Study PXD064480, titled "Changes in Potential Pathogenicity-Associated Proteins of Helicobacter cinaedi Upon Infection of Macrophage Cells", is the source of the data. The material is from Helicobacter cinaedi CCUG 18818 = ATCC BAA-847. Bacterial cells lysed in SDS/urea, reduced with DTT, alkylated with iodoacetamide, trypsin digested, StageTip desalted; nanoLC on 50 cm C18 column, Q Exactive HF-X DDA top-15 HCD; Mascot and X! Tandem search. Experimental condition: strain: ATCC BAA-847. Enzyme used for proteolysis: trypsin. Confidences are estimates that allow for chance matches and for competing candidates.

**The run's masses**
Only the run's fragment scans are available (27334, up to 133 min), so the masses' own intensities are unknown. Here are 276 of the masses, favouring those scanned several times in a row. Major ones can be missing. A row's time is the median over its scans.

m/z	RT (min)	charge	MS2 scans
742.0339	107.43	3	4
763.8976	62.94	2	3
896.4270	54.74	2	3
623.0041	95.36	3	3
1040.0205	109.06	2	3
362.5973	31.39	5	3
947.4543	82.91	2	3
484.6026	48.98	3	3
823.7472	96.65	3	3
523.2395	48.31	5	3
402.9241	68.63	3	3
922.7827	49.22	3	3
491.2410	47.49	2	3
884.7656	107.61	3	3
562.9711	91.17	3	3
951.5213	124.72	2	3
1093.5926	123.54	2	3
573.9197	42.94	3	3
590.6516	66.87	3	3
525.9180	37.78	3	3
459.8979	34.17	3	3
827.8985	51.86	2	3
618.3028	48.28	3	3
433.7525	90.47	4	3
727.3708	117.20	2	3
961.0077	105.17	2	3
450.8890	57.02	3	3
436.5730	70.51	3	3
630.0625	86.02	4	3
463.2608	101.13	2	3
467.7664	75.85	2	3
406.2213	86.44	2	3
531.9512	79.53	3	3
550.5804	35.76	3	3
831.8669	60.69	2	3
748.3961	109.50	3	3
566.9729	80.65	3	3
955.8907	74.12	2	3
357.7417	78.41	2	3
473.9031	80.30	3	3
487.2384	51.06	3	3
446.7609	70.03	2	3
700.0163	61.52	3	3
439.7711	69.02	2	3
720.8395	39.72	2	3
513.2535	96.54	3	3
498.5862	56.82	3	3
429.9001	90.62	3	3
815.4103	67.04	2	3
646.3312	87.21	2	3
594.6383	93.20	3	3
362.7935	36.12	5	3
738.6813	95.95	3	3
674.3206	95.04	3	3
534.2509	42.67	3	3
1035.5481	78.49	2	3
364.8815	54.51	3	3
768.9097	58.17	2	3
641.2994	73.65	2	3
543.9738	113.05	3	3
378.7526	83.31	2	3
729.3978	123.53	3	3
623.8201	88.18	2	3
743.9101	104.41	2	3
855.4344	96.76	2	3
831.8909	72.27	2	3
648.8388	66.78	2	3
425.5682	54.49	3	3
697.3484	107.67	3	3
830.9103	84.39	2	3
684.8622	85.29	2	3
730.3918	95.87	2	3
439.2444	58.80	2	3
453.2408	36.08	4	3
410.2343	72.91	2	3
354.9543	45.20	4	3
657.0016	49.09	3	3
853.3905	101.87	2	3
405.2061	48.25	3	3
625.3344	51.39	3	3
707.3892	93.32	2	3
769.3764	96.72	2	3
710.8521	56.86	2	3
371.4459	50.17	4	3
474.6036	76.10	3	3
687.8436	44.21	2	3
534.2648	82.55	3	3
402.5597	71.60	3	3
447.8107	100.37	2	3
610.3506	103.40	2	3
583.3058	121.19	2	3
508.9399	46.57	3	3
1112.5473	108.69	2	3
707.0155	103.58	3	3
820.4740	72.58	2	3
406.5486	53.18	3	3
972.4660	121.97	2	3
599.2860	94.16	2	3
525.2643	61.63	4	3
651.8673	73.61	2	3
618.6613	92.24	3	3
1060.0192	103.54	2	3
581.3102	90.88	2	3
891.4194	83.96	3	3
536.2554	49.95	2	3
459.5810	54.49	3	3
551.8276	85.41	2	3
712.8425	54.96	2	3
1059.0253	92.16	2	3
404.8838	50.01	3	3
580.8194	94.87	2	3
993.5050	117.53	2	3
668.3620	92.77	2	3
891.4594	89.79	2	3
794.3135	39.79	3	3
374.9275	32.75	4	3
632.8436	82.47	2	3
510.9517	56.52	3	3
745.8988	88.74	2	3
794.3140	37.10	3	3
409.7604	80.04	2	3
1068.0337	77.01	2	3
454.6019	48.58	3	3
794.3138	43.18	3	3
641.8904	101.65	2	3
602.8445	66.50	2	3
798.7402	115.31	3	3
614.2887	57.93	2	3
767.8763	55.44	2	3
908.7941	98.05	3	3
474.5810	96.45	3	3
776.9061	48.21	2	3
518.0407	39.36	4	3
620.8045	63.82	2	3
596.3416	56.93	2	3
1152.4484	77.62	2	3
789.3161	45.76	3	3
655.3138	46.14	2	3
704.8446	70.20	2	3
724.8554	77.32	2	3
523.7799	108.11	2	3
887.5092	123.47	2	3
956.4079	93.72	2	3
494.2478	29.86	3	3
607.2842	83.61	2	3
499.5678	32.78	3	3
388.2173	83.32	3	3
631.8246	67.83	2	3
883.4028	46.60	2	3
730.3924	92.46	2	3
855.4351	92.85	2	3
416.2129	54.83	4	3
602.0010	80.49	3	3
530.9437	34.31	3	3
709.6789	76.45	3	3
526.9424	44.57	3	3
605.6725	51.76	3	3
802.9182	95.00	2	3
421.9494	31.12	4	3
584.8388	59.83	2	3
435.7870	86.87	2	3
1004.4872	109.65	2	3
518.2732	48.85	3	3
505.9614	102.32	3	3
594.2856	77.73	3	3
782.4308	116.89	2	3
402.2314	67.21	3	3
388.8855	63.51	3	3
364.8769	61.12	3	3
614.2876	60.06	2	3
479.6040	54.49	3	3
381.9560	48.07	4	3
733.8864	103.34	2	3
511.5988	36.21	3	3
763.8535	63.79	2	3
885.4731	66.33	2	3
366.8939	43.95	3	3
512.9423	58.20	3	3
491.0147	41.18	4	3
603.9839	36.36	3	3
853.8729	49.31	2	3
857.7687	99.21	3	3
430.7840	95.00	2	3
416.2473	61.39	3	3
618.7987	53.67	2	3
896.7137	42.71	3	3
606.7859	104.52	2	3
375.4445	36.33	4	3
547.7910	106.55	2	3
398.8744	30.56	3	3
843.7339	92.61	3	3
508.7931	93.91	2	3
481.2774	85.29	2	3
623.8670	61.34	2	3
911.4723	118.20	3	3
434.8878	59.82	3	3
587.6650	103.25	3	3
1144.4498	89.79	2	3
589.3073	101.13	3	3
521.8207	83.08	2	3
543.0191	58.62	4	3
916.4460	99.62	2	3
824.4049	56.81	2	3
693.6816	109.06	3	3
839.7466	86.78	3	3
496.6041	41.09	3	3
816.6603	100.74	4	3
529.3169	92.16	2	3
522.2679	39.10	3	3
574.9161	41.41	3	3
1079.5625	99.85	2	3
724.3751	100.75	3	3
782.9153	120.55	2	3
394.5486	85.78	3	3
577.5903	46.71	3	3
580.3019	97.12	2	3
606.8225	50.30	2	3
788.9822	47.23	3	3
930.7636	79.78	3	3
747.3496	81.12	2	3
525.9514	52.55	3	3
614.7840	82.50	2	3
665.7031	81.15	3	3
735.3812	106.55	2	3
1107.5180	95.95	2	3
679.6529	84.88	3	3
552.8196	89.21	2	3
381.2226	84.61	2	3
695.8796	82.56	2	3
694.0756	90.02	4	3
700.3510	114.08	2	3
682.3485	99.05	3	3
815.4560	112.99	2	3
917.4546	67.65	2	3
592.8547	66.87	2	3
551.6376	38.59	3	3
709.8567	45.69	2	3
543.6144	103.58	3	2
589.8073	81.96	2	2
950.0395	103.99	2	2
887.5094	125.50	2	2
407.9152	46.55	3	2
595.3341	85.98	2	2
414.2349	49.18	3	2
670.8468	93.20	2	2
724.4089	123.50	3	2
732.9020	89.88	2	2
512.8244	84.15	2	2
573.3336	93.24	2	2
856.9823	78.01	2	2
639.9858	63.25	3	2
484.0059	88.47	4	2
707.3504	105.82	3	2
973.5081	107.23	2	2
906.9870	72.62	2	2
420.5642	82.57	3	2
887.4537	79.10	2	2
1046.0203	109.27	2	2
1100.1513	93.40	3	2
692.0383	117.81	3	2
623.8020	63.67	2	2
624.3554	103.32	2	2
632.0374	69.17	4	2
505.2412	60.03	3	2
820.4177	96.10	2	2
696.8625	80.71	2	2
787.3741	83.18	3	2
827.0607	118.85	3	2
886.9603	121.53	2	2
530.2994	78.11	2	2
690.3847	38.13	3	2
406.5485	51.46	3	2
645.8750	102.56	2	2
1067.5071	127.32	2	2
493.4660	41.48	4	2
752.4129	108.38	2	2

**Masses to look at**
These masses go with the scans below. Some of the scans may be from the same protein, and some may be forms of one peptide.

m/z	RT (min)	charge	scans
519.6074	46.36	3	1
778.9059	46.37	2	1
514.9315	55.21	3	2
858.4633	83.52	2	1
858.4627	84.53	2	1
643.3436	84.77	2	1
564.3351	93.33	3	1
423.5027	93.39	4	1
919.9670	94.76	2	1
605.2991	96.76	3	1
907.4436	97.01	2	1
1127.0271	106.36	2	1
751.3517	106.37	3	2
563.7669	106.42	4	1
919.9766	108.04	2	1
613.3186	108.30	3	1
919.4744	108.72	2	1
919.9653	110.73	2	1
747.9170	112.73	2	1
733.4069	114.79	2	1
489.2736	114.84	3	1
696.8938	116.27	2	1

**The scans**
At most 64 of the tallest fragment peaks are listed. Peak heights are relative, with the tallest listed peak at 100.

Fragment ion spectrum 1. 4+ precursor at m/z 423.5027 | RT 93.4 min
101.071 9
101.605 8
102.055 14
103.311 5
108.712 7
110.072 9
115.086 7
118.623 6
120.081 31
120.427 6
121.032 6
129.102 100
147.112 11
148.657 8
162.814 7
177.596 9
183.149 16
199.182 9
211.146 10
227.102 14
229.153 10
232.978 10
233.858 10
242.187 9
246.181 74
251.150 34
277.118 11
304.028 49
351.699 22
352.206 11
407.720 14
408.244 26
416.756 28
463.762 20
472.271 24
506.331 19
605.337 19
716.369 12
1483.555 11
Sequences that fit:
  LHKPEPLQIEFIKV | very strong, 99%
Assigned peaks: [(101.071, "Imm-Q"), (102.055, "Imm-E"), (110.072, "Imm-H"), (120.081, "Imm-F"), (183.149, "internal PL-CO"), (211.146, "internal PL"), (227.102, "internal PE"), (229.153, "y2-NH3"), (242.187, "internal IK"), (246.181, "y2"), (251.150, "b2"), (277.118, "internal EF"), (351.699, "b6++"), (408.244, "b7++"), (463.762, "b8-NH3++"), (472.271, "b8++"), (506.331, "y4"), (605.337, "b5")]

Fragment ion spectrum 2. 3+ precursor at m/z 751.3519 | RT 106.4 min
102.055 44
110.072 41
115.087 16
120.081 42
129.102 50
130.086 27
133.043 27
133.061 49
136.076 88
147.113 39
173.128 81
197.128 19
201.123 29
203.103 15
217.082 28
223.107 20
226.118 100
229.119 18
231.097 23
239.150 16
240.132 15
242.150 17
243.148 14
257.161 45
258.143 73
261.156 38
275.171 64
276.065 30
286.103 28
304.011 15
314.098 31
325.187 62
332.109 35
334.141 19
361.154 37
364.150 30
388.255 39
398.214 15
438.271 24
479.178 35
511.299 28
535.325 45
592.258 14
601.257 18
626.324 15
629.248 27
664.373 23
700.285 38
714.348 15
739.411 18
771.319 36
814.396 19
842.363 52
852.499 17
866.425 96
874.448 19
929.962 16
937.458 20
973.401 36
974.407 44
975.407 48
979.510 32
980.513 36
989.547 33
Sequences that fit:
  DC(cam)TQC(cam)QDELLHILDLHNK | very strong, 99%
Assigned peaks: [(102.055, "Imm-E"), (110.072, "Imm-H"), (129.102, "y1-H2O"), (130.086, "y1-NH3"), (133.043, "Imm-C(cam)"), (147.113, "y1"), (261.156, "y2"), (276.065, "b2"), (398.214, "y3"), (511.299, "y4"), (626.324, "y5"), (664.373, "y11-NH3++"), (739.411, "y6"), (852.499, "y7"), (874.448, "y14++"), (929.962, "y15-NH3++"), (989.547, "y8")]
Further peaks fit a co-eluting peptide: SIC(cam)MHAAAMKPQVLSYTELDSEFIQK, charge 4, m/z 750.12; its peaks: b2 201.123, y2 275.171, b3 361.154, y3 388.255, y4 535.325, b8 842.363, y7 866.425, b9 973.401, y8 979.510

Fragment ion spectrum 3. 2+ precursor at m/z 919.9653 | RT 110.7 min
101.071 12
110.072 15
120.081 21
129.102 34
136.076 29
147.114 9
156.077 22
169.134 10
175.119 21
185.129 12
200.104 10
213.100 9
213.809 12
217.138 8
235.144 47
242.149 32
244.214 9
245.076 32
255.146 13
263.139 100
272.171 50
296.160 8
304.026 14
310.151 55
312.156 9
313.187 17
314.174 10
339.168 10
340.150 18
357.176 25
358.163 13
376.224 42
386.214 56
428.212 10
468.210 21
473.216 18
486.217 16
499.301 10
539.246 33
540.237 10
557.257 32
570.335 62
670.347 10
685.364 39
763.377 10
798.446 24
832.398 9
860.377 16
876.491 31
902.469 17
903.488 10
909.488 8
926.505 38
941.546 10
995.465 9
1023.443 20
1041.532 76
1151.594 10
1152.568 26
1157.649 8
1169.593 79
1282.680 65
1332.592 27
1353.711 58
Sequences that fit:
  EDLQALQDQIN(deam)AINPR | very strong, 99%
Assigned peaks: [(101.071, "Imm-Q"), (175.119, "y1"), (185.129, "internal AL"), (200.104, "internal QA"), (242.149, "internal LQ"), (245.076, "b2"), (255.146, "y2-NH3"), (272.171, "y2"), (313.187, "internal LQA"), (340.150, "b3-H2O"), (357.176, "internal DLQ"), (358.163, "b3"), (386.214, "y3"), (428.212, "internal DLQA"), (468.210, "b4-H2O"), (486.217, "b4"), (499.301, "y4"), (539.246, "b5-H2O"), (557.257, "b5"), (570.335, "y5"), (670.347, "b6"), (685.364, "y6"), (798.446, "y7"), (909.488, "y8-NH3"), (926.505, "y8"), (1041.532, "y9"), (1152.568, "y10-NH3"), (1169.593, "y10"), (1282.680, "y11"), (1353.711, "y12")]

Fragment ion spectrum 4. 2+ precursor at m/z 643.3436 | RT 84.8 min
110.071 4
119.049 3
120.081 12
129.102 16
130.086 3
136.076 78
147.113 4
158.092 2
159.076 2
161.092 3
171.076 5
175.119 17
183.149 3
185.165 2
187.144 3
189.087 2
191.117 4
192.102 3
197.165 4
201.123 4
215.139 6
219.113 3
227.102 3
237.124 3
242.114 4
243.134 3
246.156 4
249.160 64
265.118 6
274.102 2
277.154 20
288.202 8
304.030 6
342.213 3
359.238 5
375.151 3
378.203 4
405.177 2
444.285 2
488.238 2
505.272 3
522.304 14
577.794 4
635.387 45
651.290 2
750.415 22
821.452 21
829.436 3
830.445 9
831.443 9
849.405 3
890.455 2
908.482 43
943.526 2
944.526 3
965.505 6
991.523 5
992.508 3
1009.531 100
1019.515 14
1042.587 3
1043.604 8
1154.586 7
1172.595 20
Sequences that fit:
  IYTSADLYLAR | very strong, 99%
Assigned peaks: [(136.076, "Imm-Y"), (158.092, "y1-NH3"), (159.076, "internal SA"), (161.092, "internal TS-CO"), (171.076, "internal TS-H2O"), (175.119, "y1"), (189.087, "internal TS"), (237.124, "internal YT-CO"), (246.156, "y2"), (249.160, "a2"), (265.118, "internal YT"), (274.102, "internal SAD"), (277.154, "b2"), (342.213, "y3-NH3"), (359.238, "y3"), (375.151, "internal TSAD"), (378.203, "b3"), (505.272, "y9++"), (522.304, "y4"), (577.794, "y10-H2O++"), (635.387, "y5"), (750.415, "y6"), (821.452, "y7"), (908.482, "y8"), (991.523, "y9-H2O"), (992.508, "y9-NH3"), (1009.531, "y9"), (1154.586, "y10-H2O"), (1172.595, "y10")]

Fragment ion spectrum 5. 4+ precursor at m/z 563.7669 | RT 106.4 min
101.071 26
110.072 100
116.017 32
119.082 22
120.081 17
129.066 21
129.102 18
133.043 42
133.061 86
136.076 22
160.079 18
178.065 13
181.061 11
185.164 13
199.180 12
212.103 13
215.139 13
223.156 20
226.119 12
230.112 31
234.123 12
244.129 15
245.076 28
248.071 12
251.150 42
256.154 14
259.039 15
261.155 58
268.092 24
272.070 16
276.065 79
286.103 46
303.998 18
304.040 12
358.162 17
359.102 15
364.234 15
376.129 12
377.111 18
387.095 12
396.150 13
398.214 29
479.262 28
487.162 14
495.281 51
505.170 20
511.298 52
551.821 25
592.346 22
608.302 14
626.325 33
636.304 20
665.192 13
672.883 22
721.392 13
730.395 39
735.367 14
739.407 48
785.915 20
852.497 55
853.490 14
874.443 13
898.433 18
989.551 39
Same neutral mass as scan 2, in a different charge state and at about the same time. The peaks in common include that scan's y2, y3, y4, y5, y6, y7, y8 and y14++.
Sequences that fit:
  DC(cam)TQC(cam)QDELLHILDLHNK | very strong, 99%
Assigned peaks: [(101.071, "Imm-Q"), (110.072, "Imm-H"), (129.102, "y1-H2O"), (133.043, "Imm-C(cam)"), (212.103, "internal TQ-H2O"), (223.156, "internal LH-CO"), (230.112, "internal TQ"), (244.129, "y2-NH3"), (245.076, "internal DE"), (248.071, "a2"), (251.150, "internal LH"), (256.154, "y4++"), (261.155, "y2"), (276.065, "b2"), (358.162, "internal DEL"), (359.102, "b3-H2O"), (364.234, "internal LLH"), (377.111, "b3"), (398.214, "y3"), (479.262, "internal HILD"), (487.162, "b4-H2O"), (495.281, "y8++"), (505.170, "b4"), (511.298, "y4"), (551.821, "y9++"), (626.325, "y5"), (672.883, "y11++"), (721.392, "y6-H2O"), (730.395, "y12++"), (739.407, "y6"), (785.915, "y13-NH3++"), (852.497, "y7"), (874.443, "y14++"), (989.551, "y8")]

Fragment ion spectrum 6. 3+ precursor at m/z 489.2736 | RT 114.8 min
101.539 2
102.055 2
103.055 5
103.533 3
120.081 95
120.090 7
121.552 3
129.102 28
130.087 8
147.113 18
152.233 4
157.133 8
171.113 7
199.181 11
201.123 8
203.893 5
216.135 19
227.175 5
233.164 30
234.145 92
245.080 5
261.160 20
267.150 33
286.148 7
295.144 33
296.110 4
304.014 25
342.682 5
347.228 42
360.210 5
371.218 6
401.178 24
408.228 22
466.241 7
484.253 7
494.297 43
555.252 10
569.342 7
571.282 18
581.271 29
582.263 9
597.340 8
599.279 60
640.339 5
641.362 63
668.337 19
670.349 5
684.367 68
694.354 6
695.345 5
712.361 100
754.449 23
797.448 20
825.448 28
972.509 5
Sequences that fit:
  DERPTLLFFISK | very strong, 99%
Assigned peaks: [(102.055, "Imm-E"), (120.081, "Imm-F"), (129.102, "y1-H2O"), (130.087, "y1-NH3"), (147.113, "y1"), (199.181, "internal LL-CO"), (201.123, "internal IS"), (216.135, "y2-H2O"), (227.175, "internal LL"), (233.164, "internal LF-CO"), (234.145, "y2"), (245.080, "b2"), (261.160, "internal LF"), (267.150, "internal FF-CO"), (295.144, "internal FF"), (347.228, "y3"), (401.178, "b3"), (408.228, "internal LFF"), (484.253, "internal ERPT"), (494.297, "y4"), (571.282, "a5"), (581.271, "b5-H2O"), (599.279, "b5"), (641.362, "y5"), (684.367, "a6"), (694.354, "b6-H2O"), (695.345, "b6-NH3"), (712.361, "b6"), (754.449, "y6"), (797.448, "a7"), (825.448, "b7"), (972.509, "b8")]

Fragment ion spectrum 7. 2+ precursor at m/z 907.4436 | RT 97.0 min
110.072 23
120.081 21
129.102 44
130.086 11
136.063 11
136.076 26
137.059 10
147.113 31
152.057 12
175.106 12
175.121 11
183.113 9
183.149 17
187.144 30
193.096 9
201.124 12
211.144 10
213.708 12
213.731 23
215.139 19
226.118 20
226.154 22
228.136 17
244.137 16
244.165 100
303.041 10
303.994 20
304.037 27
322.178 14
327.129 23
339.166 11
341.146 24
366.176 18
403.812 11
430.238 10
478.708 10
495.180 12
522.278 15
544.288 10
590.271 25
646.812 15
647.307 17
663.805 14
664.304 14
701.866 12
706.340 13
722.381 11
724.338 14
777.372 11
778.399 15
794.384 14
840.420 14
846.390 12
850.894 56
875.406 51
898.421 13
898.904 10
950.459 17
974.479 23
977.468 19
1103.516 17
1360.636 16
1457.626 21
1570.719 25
Sequences that fit:
  IPQDGSIEHISDFMPK | very strong, 99%
Assigned peaks: [(110.072, "Imm-H"), (120.081, "Imm-F"), (129.102, "y1-H2O"), (130.086, "y1-NH3"), (147.113, "y1"), (183.149, "a2"), (211.144, "b2"), (226.154, "y2-H2O"), (244.165, "y2"), (322.178, "b3-NH3"), (341.146, "internal PQD"), (522.278, "y4"), (646.812, "b12++"), (724.338, "y6"), (840.420, "b8"), (850.894, "y15++"), (898.421, "precursor-H2O++"), (974.479, "y8"), (977.468, "b9"), (1103.516, "y9"), (1360.636, "y12"), (1570.719, "b14")]

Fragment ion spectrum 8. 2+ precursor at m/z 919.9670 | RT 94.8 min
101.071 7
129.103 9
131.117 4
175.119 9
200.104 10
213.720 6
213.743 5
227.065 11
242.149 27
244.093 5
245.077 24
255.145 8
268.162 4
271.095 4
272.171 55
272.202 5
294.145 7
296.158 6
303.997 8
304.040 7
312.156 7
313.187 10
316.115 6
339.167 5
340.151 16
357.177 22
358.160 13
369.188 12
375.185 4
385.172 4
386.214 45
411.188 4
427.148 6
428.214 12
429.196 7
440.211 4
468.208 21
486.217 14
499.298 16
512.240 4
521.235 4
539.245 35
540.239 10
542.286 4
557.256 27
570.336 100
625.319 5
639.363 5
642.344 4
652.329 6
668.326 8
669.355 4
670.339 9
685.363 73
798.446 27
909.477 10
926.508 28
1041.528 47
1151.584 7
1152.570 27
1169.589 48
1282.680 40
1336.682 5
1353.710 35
The same precursor as scan 3, but 16 min earlier. Recurring here: that scan's y5, y6, y7, y8, y9, y10, y11 and y12.
Sequences that fit:
  EDLQALQDQIN(deam)AINPR | very strong, 99%
Assigned peaks: [(101.071, "Imm-Q"), (175.119, "y1"), (200.104, "internal QA"), (227.065, "b2-H2O"), (242.149, "internal LQ"), (244.093, "internal QD"), (245.077, "b2"), (255.145, "y2-NH3"), (272.171, "y2"), (313.187, "internal LQA"), (340.151, "b3-H2O"), (357.177, "internal DLQ"), (358.160, "b3"), (369.188, "y3-NH3"), (386.214, "y3"), (428.214, "internal DLQA"), (468.208, "b4-H2O"), (486.217, "b4"), (499.298, "y4"), (539.245, "b5-H2O"), (557.256, "b5"), (570.336, "y5"), (642.344, "a6"), (652.329, "b6-H2O"), (670.339, "b6"), (685.363, "y6"), (798.446, "y7"), (909.477, "y8-NH3"), (926.508, "y8"), (1041.528, "y9"), (1151.584, "y10-H2O"), (1152.570, "y10-NH3"), (1169.589, "y10"), (1282.680, "y11"), (1336.682, "y12-NH3"), (1353.710, "y12")]

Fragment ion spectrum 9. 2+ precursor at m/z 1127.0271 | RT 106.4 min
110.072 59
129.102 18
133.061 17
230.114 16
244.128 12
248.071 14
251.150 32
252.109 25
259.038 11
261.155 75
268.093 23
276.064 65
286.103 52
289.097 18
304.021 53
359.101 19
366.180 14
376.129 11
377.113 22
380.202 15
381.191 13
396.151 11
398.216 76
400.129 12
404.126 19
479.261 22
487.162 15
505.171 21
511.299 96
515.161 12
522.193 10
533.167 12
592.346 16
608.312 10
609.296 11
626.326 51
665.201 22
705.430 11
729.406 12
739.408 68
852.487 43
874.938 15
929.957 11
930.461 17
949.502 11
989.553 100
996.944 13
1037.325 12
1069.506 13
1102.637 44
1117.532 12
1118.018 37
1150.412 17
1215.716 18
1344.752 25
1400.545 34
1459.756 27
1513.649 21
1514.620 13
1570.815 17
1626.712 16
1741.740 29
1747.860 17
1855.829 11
Sequences that fit:
  DC(cam)TQC(cam)QDELLHILDLHNK as its M+1 isotope | very strong, 99%
Assigned peaks: [(110.072, "Imm-H"), (129.102, "y1-H2O"), (230.114, "internal TQ"), (244.128, "y2-NH3"), (248.071, "a2"), (251.150, "internal LH"), (252.109, "internal HN"), (261.155, "y2"), (276.064, "b2"), (289.097, "internal QC(cam)"), (359.101, "b3-H2O"), (377.113, "b3"), (380.202, "y3-H2O"), (381.191, "y3-NH3"), (398.216, "y3"), (404.126, "internal C(cam)QD"), (479.261, "internal HILD"), (487.162, "b4-H2O"), (505.171, "b4"), (511.299, "y4"), (533.167, "internal C(cam)QDE"), (608.312, "y5-H2O"), (609.296, "y5-NH3"), (626.326, "y5"), (665.201, "b5"), (739.408, "y6"), (852.487, "y7"), (929.957, "y15-NH3++"), (930.461, "y15-NH3++ M+1"), (989.553, "y8"), (1037.325, "b8"), (1102.637, "y9"), (1117.532, "precursor-H2O++"), (1118.018, "precursor-NH3++"), (1150.412, "b9"), (1215.716, "y10"), (1344.752, "y11"), (1400.545, "b11"), (1513.649, "b12"), (1570.815, "y13-NH3"), (1626.712, "b13"), (1741.740, "b14"), (1747.860, "y14")]

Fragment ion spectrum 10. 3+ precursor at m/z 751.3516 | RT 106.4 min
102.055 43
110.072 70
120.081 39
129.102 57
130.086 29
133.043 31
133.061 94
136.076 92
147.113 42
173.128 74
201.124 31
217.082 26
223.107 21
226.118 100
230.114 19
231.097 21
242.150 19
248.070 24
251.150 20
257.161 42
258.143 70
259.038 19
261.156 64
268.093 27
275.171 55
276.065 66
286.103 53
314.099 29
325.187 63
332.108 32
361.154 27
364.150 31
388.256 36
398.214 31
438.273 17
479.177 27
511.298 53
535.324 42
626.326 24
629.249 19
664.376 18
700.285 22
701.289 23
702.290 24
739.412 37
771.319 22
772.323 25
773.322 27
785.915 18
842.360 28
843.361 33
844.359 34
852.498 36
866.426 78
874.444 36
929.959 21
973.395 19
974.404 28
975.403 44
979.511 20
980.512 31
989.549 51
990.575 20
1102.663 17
Same precursor as scan 2 and at about the same time. The peaks in common include that scan's y2, y3, y4, y5, y6, y7, y8 and y14++.
Sequences that fit:
  DC(cam)TQC(cam)QDELLHILDLHNK | very strong, 99%
Assigned peaks: [(102.055, "Imm-E"), (110.072, "Imm-H"), (129.102, "y1-H2O"), (130.086, "y1-NH3"), (133.043, "Imm-C(cam)"), (147.113, "y1"), (248.070, "a2"), (261.156, "y2"), (276.065, "b2"), (398.214, "y3"), (511.298, "y4"), (626.326, "y5"), (664.376, "y11-NH3++"), (739.412, "y6"), (785.915, "y13-NH3++"), (852.498, "y7"), (874.444, "y14++"), (929.959, "y15-NH3++"), (989.549, "y8")]
Further peaks fit a co-eluting peptide: SIC(cam)MHAAAMKPQVLSYTELDSEFIQK, charge 4, m/z 750.12; its peaks: b2 201.124, y2 275.171, b3 361.154, y3 388.256, y4 535.324, b5 629.249, b8 842.360, y7 866.426, y8 979.511

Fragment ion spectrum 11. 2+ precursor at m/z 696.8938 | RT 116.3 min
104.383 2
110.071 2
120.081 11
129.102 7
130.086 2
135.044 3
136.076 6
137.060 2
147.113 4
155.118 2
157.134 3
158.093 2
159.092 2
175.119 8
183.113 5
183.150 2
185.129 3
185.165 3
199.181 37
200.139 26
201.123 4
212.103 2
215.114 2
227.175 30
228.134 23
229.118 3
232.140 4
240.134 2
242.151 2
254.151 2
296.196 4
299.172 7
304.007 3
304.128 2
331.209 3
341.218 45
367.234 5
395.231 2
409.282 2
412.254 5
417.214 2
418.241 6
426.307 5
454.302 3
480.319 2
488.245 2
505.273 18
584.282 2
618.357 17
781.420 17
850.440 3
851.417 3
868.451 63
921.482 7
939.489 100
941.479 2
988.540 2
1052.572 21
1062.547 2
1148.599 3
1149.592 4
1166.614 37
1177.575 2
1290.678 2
Sequences that fit:
  LLNIASYLSSVGR | very strong, 99%
Assigned peaks: [(136.076, "Imm-Y"), (157.134, "internal IA-CO"), (158.093, "y1-NH3"), (175.119, "y1"), (183.113, "internal LS-H2O"), (185.129, "internal IA"), (199.181, "a2"), (200.139, "internal LN-CO"), (201.123, "internal LS"), (215.114, "y2-NH3"), (227.175, "b2"), (228.134, "internal LN"), (232.140, "y2"), (299.172, "internal NIA"), (331.209, "y3"), (341.218, "b3"), (412.254, "internal LNIA"), (418.241, "y4"), (426.307, "a4"), (454.302, "b4"), (488.245, "y5-NH3"), (505.273, "y5"), (618.357, "y6"), (781.420, "y7"), (850.440, "y8-H2O"), (851.417, "y8-NH3"), (868.451, "y8"), (921.482, "y9-H2O"), (939.489, "y9"), (1052.572, "y10"), (1148.599, "y11-H2O"), (1149.592, "y11-NH3"), (1166.614, "y11")]

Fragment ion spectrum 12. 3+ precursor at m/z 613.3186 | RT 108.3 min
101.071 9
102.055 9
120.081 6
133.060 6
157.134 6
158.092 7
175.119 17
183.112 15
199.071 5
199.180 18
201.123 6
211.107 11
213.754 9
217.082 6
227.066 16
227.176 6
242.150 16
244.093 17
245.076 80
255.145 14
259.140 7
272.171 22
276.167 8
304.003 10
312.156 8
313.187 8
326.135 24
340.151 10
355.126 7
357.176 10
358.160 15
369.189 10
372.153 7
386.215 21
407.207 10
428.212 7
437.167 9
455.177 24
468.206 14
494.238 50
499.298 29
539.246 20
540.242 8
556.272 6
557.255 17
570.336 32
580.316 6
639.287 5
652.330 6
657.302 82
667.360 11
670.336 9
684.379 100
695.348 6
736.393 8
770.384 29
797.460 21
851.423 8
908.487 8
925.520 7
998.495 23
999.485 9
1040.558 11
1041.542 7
Compared with scan 3, this peptide measures about 0.98 Da lighter. Recurring here: that scan's b3, b5, b6, y1, y2, y3, y4 and y5. Moved by the same mass: that scan's y6 to 684.379, y7 to 797.460, y8 to 925.520.
Sequences that fit:
  EDLQALQDQINAINPR | very strong, 99%
Assigned peaks: [(101.071, "Imm-Q"), (102.055, "a1"), (158.092, "y1-NH3"), (175.119, "y1"), (217.082, "a2"), (227.066, "b2-H2O"), (242.150, "internal LQ"), (244.093, "internal QD"), (245.076, "b2"), (255.145, "y2-NH3"), (272.171, "y2"), (313.187, "internal LQA"), (340.151, "b3-H2O"), (357.176, "internal DLQ"), (358.160, "b3"), (369.189, "y3-NH3"), (372.153, "internal QDQ"), (386.215, "y3"), (428.212, "internal DLQA"), (468.206, "b4-H2O"), (499.298, "y4"), (539.246, "b5-H2O"), (557.255, "b5"), (570.336, "y5"), (652.330, "b6-H2O"), (670.336, "b6"), (684.379, "y6"), (797.460, "y7"), (908.487, "y8-NH3"), (925.520, "y8")]

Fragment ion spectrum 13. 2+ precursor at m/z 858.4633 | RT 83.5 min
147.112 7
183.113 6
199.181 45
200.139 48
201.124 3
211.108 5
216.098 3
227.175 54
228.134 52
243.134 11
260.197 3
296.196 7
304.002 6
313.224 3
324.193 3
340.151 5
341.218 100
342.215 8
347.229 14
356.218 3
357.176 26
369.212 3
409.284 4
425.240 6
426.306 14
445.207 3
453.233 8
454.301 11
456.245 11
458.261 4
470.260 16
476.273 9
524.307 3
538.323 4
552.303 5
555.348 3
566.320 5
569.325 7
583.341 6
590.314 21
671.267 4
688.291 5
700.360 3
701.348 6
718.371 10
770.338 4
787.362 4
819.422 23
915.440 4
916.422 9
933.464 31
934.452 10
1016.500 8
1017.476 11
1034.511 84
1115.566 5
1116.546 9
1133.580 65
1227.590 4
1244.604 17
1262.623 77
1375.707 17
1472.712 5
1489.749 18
Sequences that fit:
  ILNIEVTNTQNESLK | very strong, 99%
Assigned peaks: [(147.112, "y1"), (183.113, "internal VT-H2O"), (199.181, "a2"), (200.139, "internal LN-CO"), (201.124, "internal VT"), (216.098, "internal TN"), (227.175, "b2"), (228.134, "internal LN"), (243.134, "internal IE"), (260.197, "y2"), (313.224, "a3"), (324.193, "b3-NH3"), (341.218, "b3"), (347.229, "y3"), (357.176, "internal NIE"), (426.306, "a4"), (445.207, "internal TNTQ"), (454.301, "b4"), (456.245, "internal NIEV"), (458.261, "y4-H2O"), (470.260, "internal LNIE"), (476.273, "y4"), (555.348, "a5"), (566.320, "b5-NH3"), (583.341, "b5"), (590.314, "y5"), (700.360, "y6-H2O"), (701.348, "y6-NH3"), (718.371, "y6"), (819.422, "y7"), (933.464, "y8"), (1016.500, "y9-H2O"), (1017.476, "y9-NH3"), (1034.511, "y9"), (1115.566, "y10-H2O"), (1116.546, "y10-NH3"), (1133.580, "y10"), (1244.604, "y11-H2O"), (1262.623, "y11"), (1375.707, "y12"), (1472.712, "y13-NH3"), (1489.749, "y13")]

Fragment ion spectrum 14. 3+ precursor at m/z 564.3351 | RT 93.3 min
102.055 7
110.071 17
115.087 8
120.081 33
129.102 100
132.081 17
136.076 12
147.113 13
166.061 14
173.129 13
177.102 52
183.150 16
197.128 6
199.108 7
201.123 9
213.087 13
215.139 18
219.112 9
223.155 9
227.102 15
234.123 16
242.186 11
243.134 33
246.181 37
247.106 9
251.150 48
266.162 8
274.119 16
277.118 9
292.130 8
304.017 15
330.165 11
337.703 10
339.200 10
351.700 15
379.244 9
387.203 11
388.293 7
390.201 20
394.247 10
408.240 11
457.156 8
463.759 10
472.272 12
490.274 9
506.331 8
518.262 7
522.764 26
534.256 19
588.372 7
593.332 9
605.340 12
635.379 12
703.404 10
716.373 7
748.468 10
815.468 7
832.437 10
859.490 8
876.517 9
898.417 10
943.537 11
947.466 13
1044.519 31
Same neutral mass as scan 1, in a different charge state and at about the same time. Shared peaks include that scan's b2, b5, b6++, b7++, b8++, y2 and y4.
Sequences that fit:
  LHKPEPLQIEFIKV | very strong, 99%
Assigned peaks: [(102.055, "Imm-E"), (110.071, "Imm-H"), (120.081, "Imm-F"), (223.155, "a2"), (246.181, "y2"), (251.150, "b2"), (339.200, "internal PLQ"), (351.700, "b6++"), (379.244, "b3"), (390.201, "internal IEF"), (408.240, "b7++"), (463.759, "b8-NH3++"), (472.272, "b8++"), (506.331, "y4"), (518.262, "internal QIEF"), (593.332, "b10++"), (605.340, "b5"), (635.379, "y5"), (748.468, "y6"), (815.468, "b7"), (859.490, "y7-NH3"), (876.517, "y7"), (943.537, "b8")]

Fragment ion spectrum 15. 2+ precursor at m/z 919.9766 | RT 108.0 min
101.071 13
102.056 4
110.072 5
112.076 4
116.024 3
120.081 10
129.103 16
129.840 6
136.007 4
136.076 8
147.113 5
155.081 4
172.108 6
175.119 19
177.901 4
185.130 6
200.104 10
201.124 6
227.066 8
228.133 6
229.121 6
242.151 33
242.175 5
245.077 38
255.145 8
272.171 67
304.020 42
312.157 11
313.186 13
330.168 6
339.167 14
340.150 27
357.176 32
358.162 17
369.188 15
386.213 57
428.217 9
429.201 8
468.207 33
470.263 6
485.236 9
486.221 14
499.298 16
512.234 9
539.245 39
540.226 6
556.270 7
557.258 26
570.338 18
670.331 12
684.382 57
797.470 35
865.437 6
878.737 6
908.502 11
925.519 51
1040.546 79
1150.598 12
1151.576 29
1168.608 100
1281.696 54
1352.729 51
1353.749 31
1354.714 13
Sequences that fit:
  EDLQALQDQINAINPR as its M+1 isotope | very strong, 99%
Assigned peaks: [(101.071, "Imm-Q"), (102.056, "a1"), (172.108, "internal QA-CO"), (175.119, "y1"), (185.130, "internal AL"), (200.104, "internal QA"), (201.124, "internal DL-CO"), (227.066, "b2-H2O"), (228.133, "internal IN"), (229.121, "internal DL"), (242.151, "internal LQ"), (245.077, "b2"), (255.145, "y2-NH3"), (272.171, "y2"), (313.186, "internal LQA"), (330.168, "a3"), (340.150, "b3-H2O"), (357.176, "internal DLQ"), (358.162, "b3"), (369.188, "y3-NH3"), (386.213, "y3"), (428.217, "internal DLQA"), (468.207, "b4-H2O"), (485.236, "internal LQDQ"), (486.221, "b4"), (499.298, "y4"), (539.245, "b5-H2O"), (540.226, "b5-NH3"), (557.258, "b5"), (570.338, "y5"), (670.331, "b6"), (684.382, "y6"), (797.470, "y7"), (908.502, "y8-NH3"), (925.519, "y8"), (1040.546, "y9"), (1150.598, "y10-H2O"), (1151.576, "y10-NH3"), (1168.608, "y10"), (1281.696, "y11"), (1352.729, "y12")]

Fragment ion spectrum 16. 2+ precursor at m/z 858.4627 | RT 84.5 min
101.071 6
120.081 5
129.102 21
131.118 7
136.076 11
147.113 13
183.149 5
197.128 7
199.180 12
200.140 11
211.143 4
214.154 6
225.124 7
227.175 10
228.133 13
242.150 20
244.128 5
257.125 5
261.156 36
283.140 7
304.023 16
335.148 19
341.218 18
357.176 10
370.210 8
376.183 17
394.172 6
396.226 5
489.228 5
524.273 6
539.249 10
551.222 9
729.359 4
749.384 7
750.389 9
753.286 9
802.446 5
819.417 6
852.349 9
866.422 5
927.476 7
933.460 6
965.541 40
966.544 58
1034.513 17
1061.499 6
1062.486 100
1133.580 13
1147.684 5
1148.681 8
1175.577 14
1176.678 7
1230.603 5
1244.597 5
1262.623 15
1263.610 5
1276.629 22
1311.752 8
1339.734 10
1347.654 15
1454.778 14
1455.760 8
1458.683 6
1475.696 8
Same precursor as scan 13. Shared peaks include that scan's b2, b3, y1, y7, y8, y9, y10 and y11.
Sequences that fit:
  ILNIEVTNTQNESLK | strong, 90%
Assigned peaks: [(101.071, "Imm-Q"), (129.102, "y1-H2O"), (147.113, "y1"), (199.180, "a2"), (227.175, "b2"), (341.218, "b3"), (819.417, "y7"), (933.460, "y8"), (1034.513, "y9"), (1133.580, "y10"), (1244.597, "y11-H2O"), (1262.623, "y11")]

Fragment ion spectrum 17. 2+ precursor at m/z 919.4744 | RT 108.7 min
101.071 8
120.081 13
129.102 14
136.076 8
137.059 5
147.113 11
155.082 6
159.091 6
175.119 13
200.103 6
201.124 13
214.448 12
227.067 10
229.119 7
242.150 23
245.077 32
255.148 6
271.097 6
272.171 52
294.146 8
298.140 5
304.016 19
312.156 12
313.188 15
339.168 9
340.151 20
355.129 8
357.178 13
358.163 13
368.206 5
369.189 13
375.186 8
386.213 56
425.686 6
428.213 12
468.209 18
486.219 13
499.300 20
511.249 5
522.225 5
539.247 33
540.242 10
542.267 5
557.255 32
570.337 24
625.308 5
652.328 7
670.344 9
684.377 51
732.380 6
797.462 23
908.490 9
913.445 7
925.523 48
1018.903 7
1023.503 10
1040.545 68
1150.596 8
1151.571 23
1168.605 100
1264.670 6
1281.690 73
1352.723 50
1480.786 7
Same neutral mass as scan 12, at another charge and at about the same time. Recurring here: scan 12's y1, y2, y3, y4, y5, y6, y7 and y8.
Sequences that fit:
  EDLQALQDQINAINPR | very strong, 99%
Assigned peaks: [(101.071, "Imm-Q"), (175.119, "y1"), (200.103, "internal QA"), (201.124, "internal DL-CO"), (227.067, "b2-H2O"), (229.119, "internal DL"), (242.150, "internal LQ"), (245.077, "b2"), (255.148, "y2-NH3"), (272.171, "y2"), (313.188, "internal LQA"), (340.151, "b3-H2O"), (357.178, "internal DLQ"), (358.163, "b3"), (368.206, "y3-H2O"), (369.189, "y3-NH3"), (386.213, "y3"), (428.213, "internal DLQA"), (468.209, "b4-H2O"), (486.219, "b4"), (499.300, "y4"), (539.247, "b5-H2O"), (557.255, "b5"), (570.337, "y5"), (652.328, "b6-H2O"), (670.344, "b6"), (684.377, "y6"), (732.380, "y13-NH3++"), (797.462, "y7"), (908.490, "y8-NH3"), (925.523, "y8"), (1040.545, "y9"), (1150.596, "y10-H2O"), (1151.571, "y10-NH3"), (1168.605, "y10"), (1264.670, "y11-NH3"), (1281.690, "y11"), (1352.723, "y12"), (1480.786, "y13")]

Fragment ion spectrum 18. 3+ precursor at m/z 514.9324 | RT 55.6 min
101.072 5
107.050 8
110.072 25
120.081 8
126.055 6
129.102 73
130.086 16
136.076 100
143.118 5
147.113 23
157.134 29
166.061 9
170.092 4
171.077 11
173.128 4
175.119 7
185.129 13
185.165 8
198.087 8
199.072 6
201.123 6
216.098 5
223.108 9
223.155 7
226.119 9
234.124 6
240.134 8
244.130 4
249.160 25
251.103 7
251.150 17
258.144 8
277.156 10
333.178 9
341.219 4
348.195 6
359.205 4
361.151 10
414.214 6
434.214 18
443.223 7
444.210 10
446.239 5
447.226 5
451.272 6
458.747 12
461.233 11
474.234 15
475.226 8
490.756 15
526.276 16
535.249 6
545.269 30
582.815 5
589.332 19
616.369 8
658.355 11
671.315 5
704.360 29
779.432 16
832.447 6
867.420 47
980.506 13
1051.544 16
Sequences that fit:
  QSYIALYDKQGEK | very strong, 99%
Assigned peaks: [(101.072, "a1"), (129.102, "y1-H2O"), (130.086, "y1-NH3"), (136.076, "Imm-Y"), (147.113, "y1"), (157.134, "internal IA-CO"), (185.129, "internal IA"), (198.087, "b2-H2O"), (199.072, "b2-NH3"), (216.098, "b2"), (223.108, "internal SY-CO"), (244.130, "internal DK"), (249.160, "internal YI-CO"), (251.103, "internal SY"), (258.144, "y2-H2O"), (277.156, "internal YI"), (333.178, "y3"), (361.151, "b3-H2O"), (434.214, "y7++"), (443.223, "y4-H2O"), (444.210, "y4-NH3"), (461.233, "y4"), (474.234, "b4-H2O"), (490.756, "y8++"), (526.276, "y9++"), (535.249, "internal YDKQ"), (545.269, "b5-H2O"), (582.815, "y10++"), (589.332, "y5"), (658.355, "b6-H2O"), (704.360, "y6"), (867.420, "y7"), (980.506, "y8"), (1051.544, "y9")]

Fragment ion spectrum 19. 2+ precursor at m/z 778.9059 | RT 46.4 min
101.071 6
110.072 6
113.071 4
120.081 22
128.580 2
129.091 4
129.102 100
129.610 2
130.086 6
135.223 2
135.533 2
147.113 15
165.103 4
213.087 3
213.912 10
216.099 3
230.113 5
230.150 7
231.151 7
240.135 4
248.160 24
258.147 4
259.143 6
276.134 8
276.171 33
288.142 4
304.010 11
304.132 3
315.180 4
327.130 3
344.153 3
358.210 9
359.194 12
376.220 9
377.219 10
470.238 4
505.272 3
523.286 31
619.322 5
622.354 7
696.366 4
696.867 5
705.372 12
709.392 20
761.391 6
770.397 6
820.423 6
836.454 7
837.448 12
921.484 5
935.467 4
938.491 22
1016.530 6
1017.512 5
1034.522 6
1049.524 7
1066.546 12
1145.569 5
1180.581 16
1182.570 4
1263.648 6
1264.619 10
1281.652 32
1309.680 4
Sequences that fit:
  FKTNQTQSVFQTK | very strong, 99%
Assigned peaks: [(101.071, "Imm-Q"), (120.081, "Imm-F"), (129.102, "y1-H2O"), (130.086, "y1-NH3"), (147.113, "y1"), (216.099, "internal TN"), (230.113, "internal QT"), (230.150, "y2-H2O"), (248.160, "y2"), (259.143, "b2-NH3"), (276.134, "internal FQ"), (276.171, "b2"), (344.153, "internal TNQ"), (358.210, "y3-H2O"), (359.194, "y3-NH3"), (376.220, "y3"), (377.219, "b3"), (505.272, "y4-H2O"), (523.286, "y4"), (619.322, "b5"), (622.354, "y5"), (696.366, "y12-H2O++"), (696.867, "y12-NH3++"), (705.372, "y12++"), (709.392, "y6"), (770.397, "precursor-NH3++"), (820.423, "y7-NH3"), (837.448, "y7"), (935.467, "b8"), (938.491, "y8"), (1016.530, "b9-H2O"), (1017.512, "b9-NH3"), (1034.522, "b9"), (1049.524, "y9-NH3"), (1066.546, "y9"), (1180.581, "y10"), (1263.648, "y11-H2O"), (1264.619, "y11-NH3"), (1281.652, "y11")]

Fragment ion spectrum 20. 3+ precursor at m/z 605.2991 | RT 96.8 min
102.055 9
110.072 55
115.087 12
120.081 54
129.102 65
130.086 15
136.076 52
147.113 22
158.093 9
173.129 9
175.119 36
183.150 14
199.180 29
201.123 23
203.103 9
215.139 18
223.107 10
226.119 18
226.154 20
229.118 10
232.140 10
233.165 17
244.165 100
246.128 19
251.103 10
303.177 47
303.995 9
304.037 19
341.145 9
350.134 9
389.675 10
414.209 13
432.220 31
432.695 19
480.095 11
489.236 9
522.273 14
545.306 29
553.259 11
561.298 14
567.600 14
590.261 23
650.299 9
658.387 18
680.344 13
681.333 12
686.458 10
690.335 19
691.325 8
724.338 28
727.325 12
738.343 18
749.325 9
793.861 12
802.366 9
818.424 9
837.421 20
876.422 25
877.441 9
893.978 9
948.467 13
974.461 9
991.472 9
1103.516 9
The same neutral mass as scan 7, in a different charge state and at about the same time. The peaks in common include that scan's y1, y2, y4, y6 and y9.
Sequences that fit:
  IPQDGSIEHISDFMPK | very strong, 99%
Assigned peaks: [(102.055, "Imm-E"), (110.072, "Imm-H"), (120.081, "Imm-F"), (129.102, "y1-H2O"), (130.086, "y1-NH3"), (147.113, "y1"), (183.150, "a2"), (226.154, "y2-H2O"), (244.165, "y2"), (341.145, "internal PQD"), (350.134, "internal SDF"), (489.236, "b9++"), (522.273, "y4"), (567.600, "y15+++"), (724.338, "y6"), (738.343, "y13++"), (793.861, "y14-NH3++"), (802.366, "y14++"), (837.421, "y7"), (1103.516, "y9")]

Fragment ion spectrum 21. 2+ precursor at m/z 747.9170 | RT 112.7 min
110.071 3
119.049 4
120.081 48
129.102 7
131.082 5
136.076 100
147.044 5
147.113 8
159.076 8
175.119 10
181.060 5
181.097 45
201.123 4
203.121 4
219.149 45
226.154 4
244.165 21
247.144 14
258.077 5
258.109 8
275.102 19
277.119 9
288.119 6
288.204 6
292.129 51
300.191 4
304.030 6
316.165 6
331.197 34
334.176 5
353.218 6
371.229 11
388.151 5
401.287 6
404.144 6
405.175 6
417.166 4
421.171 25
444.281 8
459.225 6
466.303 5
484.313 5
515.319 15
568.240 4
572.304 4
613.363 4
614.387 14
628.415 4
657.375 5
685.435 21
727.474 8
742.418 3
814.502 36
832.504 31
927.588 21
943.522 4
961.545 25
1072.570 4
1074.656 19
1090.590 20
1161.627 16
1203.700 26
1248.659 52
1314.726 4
Sequences that fit:
  YQEFISIVAISPK | very strong, 99%
Assigned peaks: [(120.081, "Imm-F"), (129.102, "y1-H2O"), (136.076, "Imm-Y"), (147.113, "y1"), (201.123, "internal IS"), (226.154, "y2-H2O"), (244.165, "y2"), (258.109, "internal QE"), (275.102, "b2-NH3"), (277.119, "internal EF"), (292.129, "b2"), (300.191, "internal SIV"), (331.197, "y3"), (371.229, "internal SIVA"), (404.144, "b3-NH3"), (405.175, "internal QEF"), (421.171, "b3"), (444.281, "y4"), (515.319, "y5"), (568.240, "b4"), (614.387, "y6"), (657.375, "y12-H2O++"), (727.474, "y7"), (814.502, "y8"), (927.588, "y9"), (1074.656, "y10"), (1203.700, "y11"), (1314.726, "y12-NH3")]

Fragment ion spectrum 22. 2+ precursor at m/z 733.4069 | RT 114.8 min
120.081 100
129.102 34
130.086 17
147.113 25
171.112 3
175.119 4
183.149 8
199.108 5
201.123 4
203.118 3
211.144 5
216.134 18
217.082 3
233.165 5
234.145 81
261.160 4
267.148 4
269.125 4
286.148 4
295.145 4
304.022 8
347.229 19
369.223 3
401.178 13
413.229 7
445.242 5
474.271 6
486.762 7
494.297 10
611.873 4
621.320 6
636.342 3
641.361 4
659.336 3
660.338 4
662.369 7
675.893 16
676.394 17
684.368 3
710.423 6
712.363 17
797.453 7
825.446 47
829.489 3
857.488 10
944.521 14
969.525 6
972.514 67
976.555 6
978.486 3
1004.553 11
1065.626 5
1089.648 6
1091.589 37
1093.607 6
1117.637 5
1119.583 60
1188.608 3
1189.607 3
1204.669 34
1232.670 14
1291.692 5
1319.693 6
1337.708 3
The same neutral mass as scan 6, in a different charge state and at about the same time. The peaks in common include scan 6's b6, b7, b8, y1, y2, y3, y4 and y5.
Sequences that fit:
  DERPTLLFFISK | very strong, 99%
Assigned peaks: [(120.081, "Imm-F"), (129.102, "y1-H2O"), (130.086, "y1-NH3"), (147.113, "y1"), (171.112, "internal PT-CO"), (199.108, "internal PT"), (201.123, "internal IS"), (216.134, "y2-H2O"), (217.082, "a2"), (233.165, "internal LF-CO"), (234.145, "y2"), (261.160, "internal LF"), (267.148, "internal FF-CO"), (295.145, "internal FF"), (347.229, "y3"), (401.178, "b3"), (413.229, "b7++"), (486.762, "b8++"), (494.297, "y4"), (641.361, "y5"), (675.893, "y11++"), (676.394, "y11++ M+1"), (684.368, "a6"), (712.363, "b6"), (797.453, "a7"), (825.446, "b7"), (944.521, "a8"), (972.514, "b8"), (1065.626, "y9"), (1091.589, "a9"), (1119.583, "b9"), (1204.669, "a10"), (1232.670, "b10"), (1319.693, "b11")]

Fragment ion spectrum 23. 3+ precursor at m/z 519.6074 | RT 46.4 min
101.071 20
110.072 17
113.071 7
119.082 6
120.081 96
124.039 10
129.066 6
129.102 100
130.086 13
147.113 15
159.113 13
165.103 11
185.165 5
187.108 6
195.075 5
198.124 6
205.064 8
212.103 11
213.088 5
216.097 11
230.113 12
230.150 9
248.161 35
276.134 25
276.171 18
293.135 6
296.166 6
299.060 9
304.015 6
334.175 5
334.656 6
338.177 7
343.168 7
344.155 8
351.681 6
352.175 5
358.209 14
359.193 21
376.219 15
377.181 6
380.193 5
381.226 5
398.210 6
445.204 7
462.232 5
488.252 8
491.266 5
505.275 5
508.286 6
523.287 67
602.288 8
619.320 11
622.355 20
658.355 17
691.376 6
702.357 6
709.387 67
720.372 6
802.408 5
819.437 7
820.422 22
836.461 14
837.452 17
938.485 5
Same neutral mass as scan 19, in a different charge state and at about the same time. Recurring here: scan 19's y1, y2, y3, y4, y5, y6, y7 and y8.
Sequences that fit:
  FKTNQTQSVFQTK | very strong, 99%
Assigned peaks: [(101.071, "Imm-Q"), (120.081, "Imm-F"), (129.102, "y1-H2O"), (130.086, "y1-NH3"), (147.113, "y1"), (159.113, "internal SV-CO"), (187.108, "internal SV"), (212.103, "internal QT-H2O"), (216.097, "internal TN"), (230.113, "internal QT"), (230.150, "y2-H2O"), (248.161, "y2"), (276.134, "internal FQ"), (276.171, "b2"), (334.175, "internal SVF"), (344.155, "internal TNQ"), (351.681, "b6-H2O++"), (352.175, "b6-NH3++"), (358.209, "y3-H2O"), (359.193, "y3-NH3"), (376.219, "y3"), (377.181, "internal FQT"), (445.204, "internal TNQT"), (462.232, "internal QSVF"), (491.266, "b4"), (505.275, "y4-H2O"), (523.287, "y4"), (602.288, "b5-NH3"), (619.320, "b5"), (622.355, "y5"), (691.376, "y6-H2O"), (702.357, "b6-H2O"), (709.387, "y6"), (720.372, "b6"), (819.437, "y7-H2O"), (820.422, "y7-NH3"), (837.452, "y7"), (938.485, "y8")]

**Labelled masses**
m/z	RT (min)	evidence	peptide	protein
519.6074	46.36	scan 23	FKTNQTQSVFQTK	Alkyl hydroperoxide reductase subunit C/ Thiol specific antioxidant domain-containing protein (A0AAI8MME1)
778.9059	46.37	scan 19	FKTNQTQSVFQTK	Alkyl hydroperoxide reductase subunit C/ Thiol specific antioxidant domain-containing protein (A0AAI8MME1)
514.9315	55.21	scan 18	QSYIALYDKQGEK	Alkyl hydroperoxide reductase subunit C/ Thiol specific antioxidant domain-containing protein (A0AAI8MME1)
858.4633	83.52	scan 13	ILNIEVTNTQNESLK	Alkyl hydroperoxide reductase subunit C/ Thiol specific antioxidant domain-containing protein (A0AAI8MME1)
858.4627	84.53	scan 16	ILNIEVTNTQNESLK	Alkyl hydroperoxide reductase subunit C/ Thiol specific antioxidant domain-containing protein (A0AAI8MME1)
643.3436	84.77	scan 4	IYTSADLYLAR	ppx
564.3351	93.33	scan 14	LHKPEPLQIEFIKV	ppx
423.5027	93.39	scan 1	LHKPEPLQIEFIKV	ppx
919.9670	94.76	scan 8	EDLQALQDQIN(deam)AINPR	Alkyl hydroperoxide reductase subunit C/ Thiol specific antioxidant domain-containing protein (A0AAI8MME1)
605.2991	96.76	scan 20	IPQDGSIEHISDFMPK	ppx
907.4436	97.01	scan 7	IPQDGSIEHISDFMPK	ppx
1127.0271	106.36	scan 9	DC(cam)TQC(cam)QDELLHILDLHNK as its M+1 isotope	Alkyl hydroperoxide reductase subunit C/ Thiol specific antioxidant domain-containing protein (A0AAI8MME1)
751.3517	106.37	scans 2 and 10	DC(cam)TQC(cam)QDELLHILDLHNK	Alkyl hydroperoxide reductase subunit C/ Thiol specific antioxidant domain-containing protein (A0AAI8MME1)
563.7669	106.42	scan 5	DC(cam)TQC(cam)QDELLHILDLHNK	Alkyl hydroperoxide reductase subunit C/ Thiol specific antioxidant domain-containing protein (A0AAI8MME1)
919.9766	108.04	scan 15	EDLQALQDQINAINPR as its M+1 isotope	Alkyl hydroperoxide reductase subunit C/ Thiol specific antioxidant domain-containing protein (A0AAI8MME1)
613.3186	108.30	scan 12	EDLQALQDQINAINPR	Alkyl hydroperoxide reductase subunit C/ Thiol specific antioxidant domain-containing protein (A0AAI8MME1)
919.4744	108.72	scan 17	EDLQALQDQINAINPR	Alkyl hydroperoxide reductase subunit C/ Thiol specific antioxidant domain-containing protein (A0AAI8MME1)
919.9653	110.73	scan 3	EDLQALQDQIN(deam)AINPR	Alkyl hydroperoxide reductase subunit C/ Thiol specific antioxidant domain-containing protein (A0AAI8MME1)
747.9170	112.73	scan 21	YQEFISIVAISPK	Alkyl hydroperoxide reductase subunit C/ Thiol specific antioxidant domain-containing protein (A0AAI8MME1)
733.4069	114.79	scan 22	DERPTLLFFISK	Alkyl hydroperoxide reductase subunit C/ Thiol specific antioxidant domain-containing protein (A0AAI8MME1)
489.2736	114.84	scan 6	DERPTLLFFISK	Alkyl hydroperoxide reductase subunit C/ Thiol specific antioxidant domain-containing protein (A0AAI8MME1)
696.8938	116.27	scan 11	LLNIASYLSSVGR	ppx

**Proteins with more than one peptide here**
- Scans 1, 4, 7, 11, 14 and 20: 4 peptides of Exopolyphosphatase (ppx, A0AAI8QG52). These scans cover residues 354-366, 408-423, 461-471 and 477-490 of its 490 residues.
- Scans 2, 3, 5, 6, 8, 9, 10, 12, 13, 15, 16, 17, 18, 19, 21, 22 and 23: 7 peptides of Alkyl hydroperoxide reductase subunit C/ Thiol specific antioxidant domain-containing protein (HCBAA847_0350, A0AAI8MME1). These scans cover residues 50-136 and 158-170 of its 224 residues.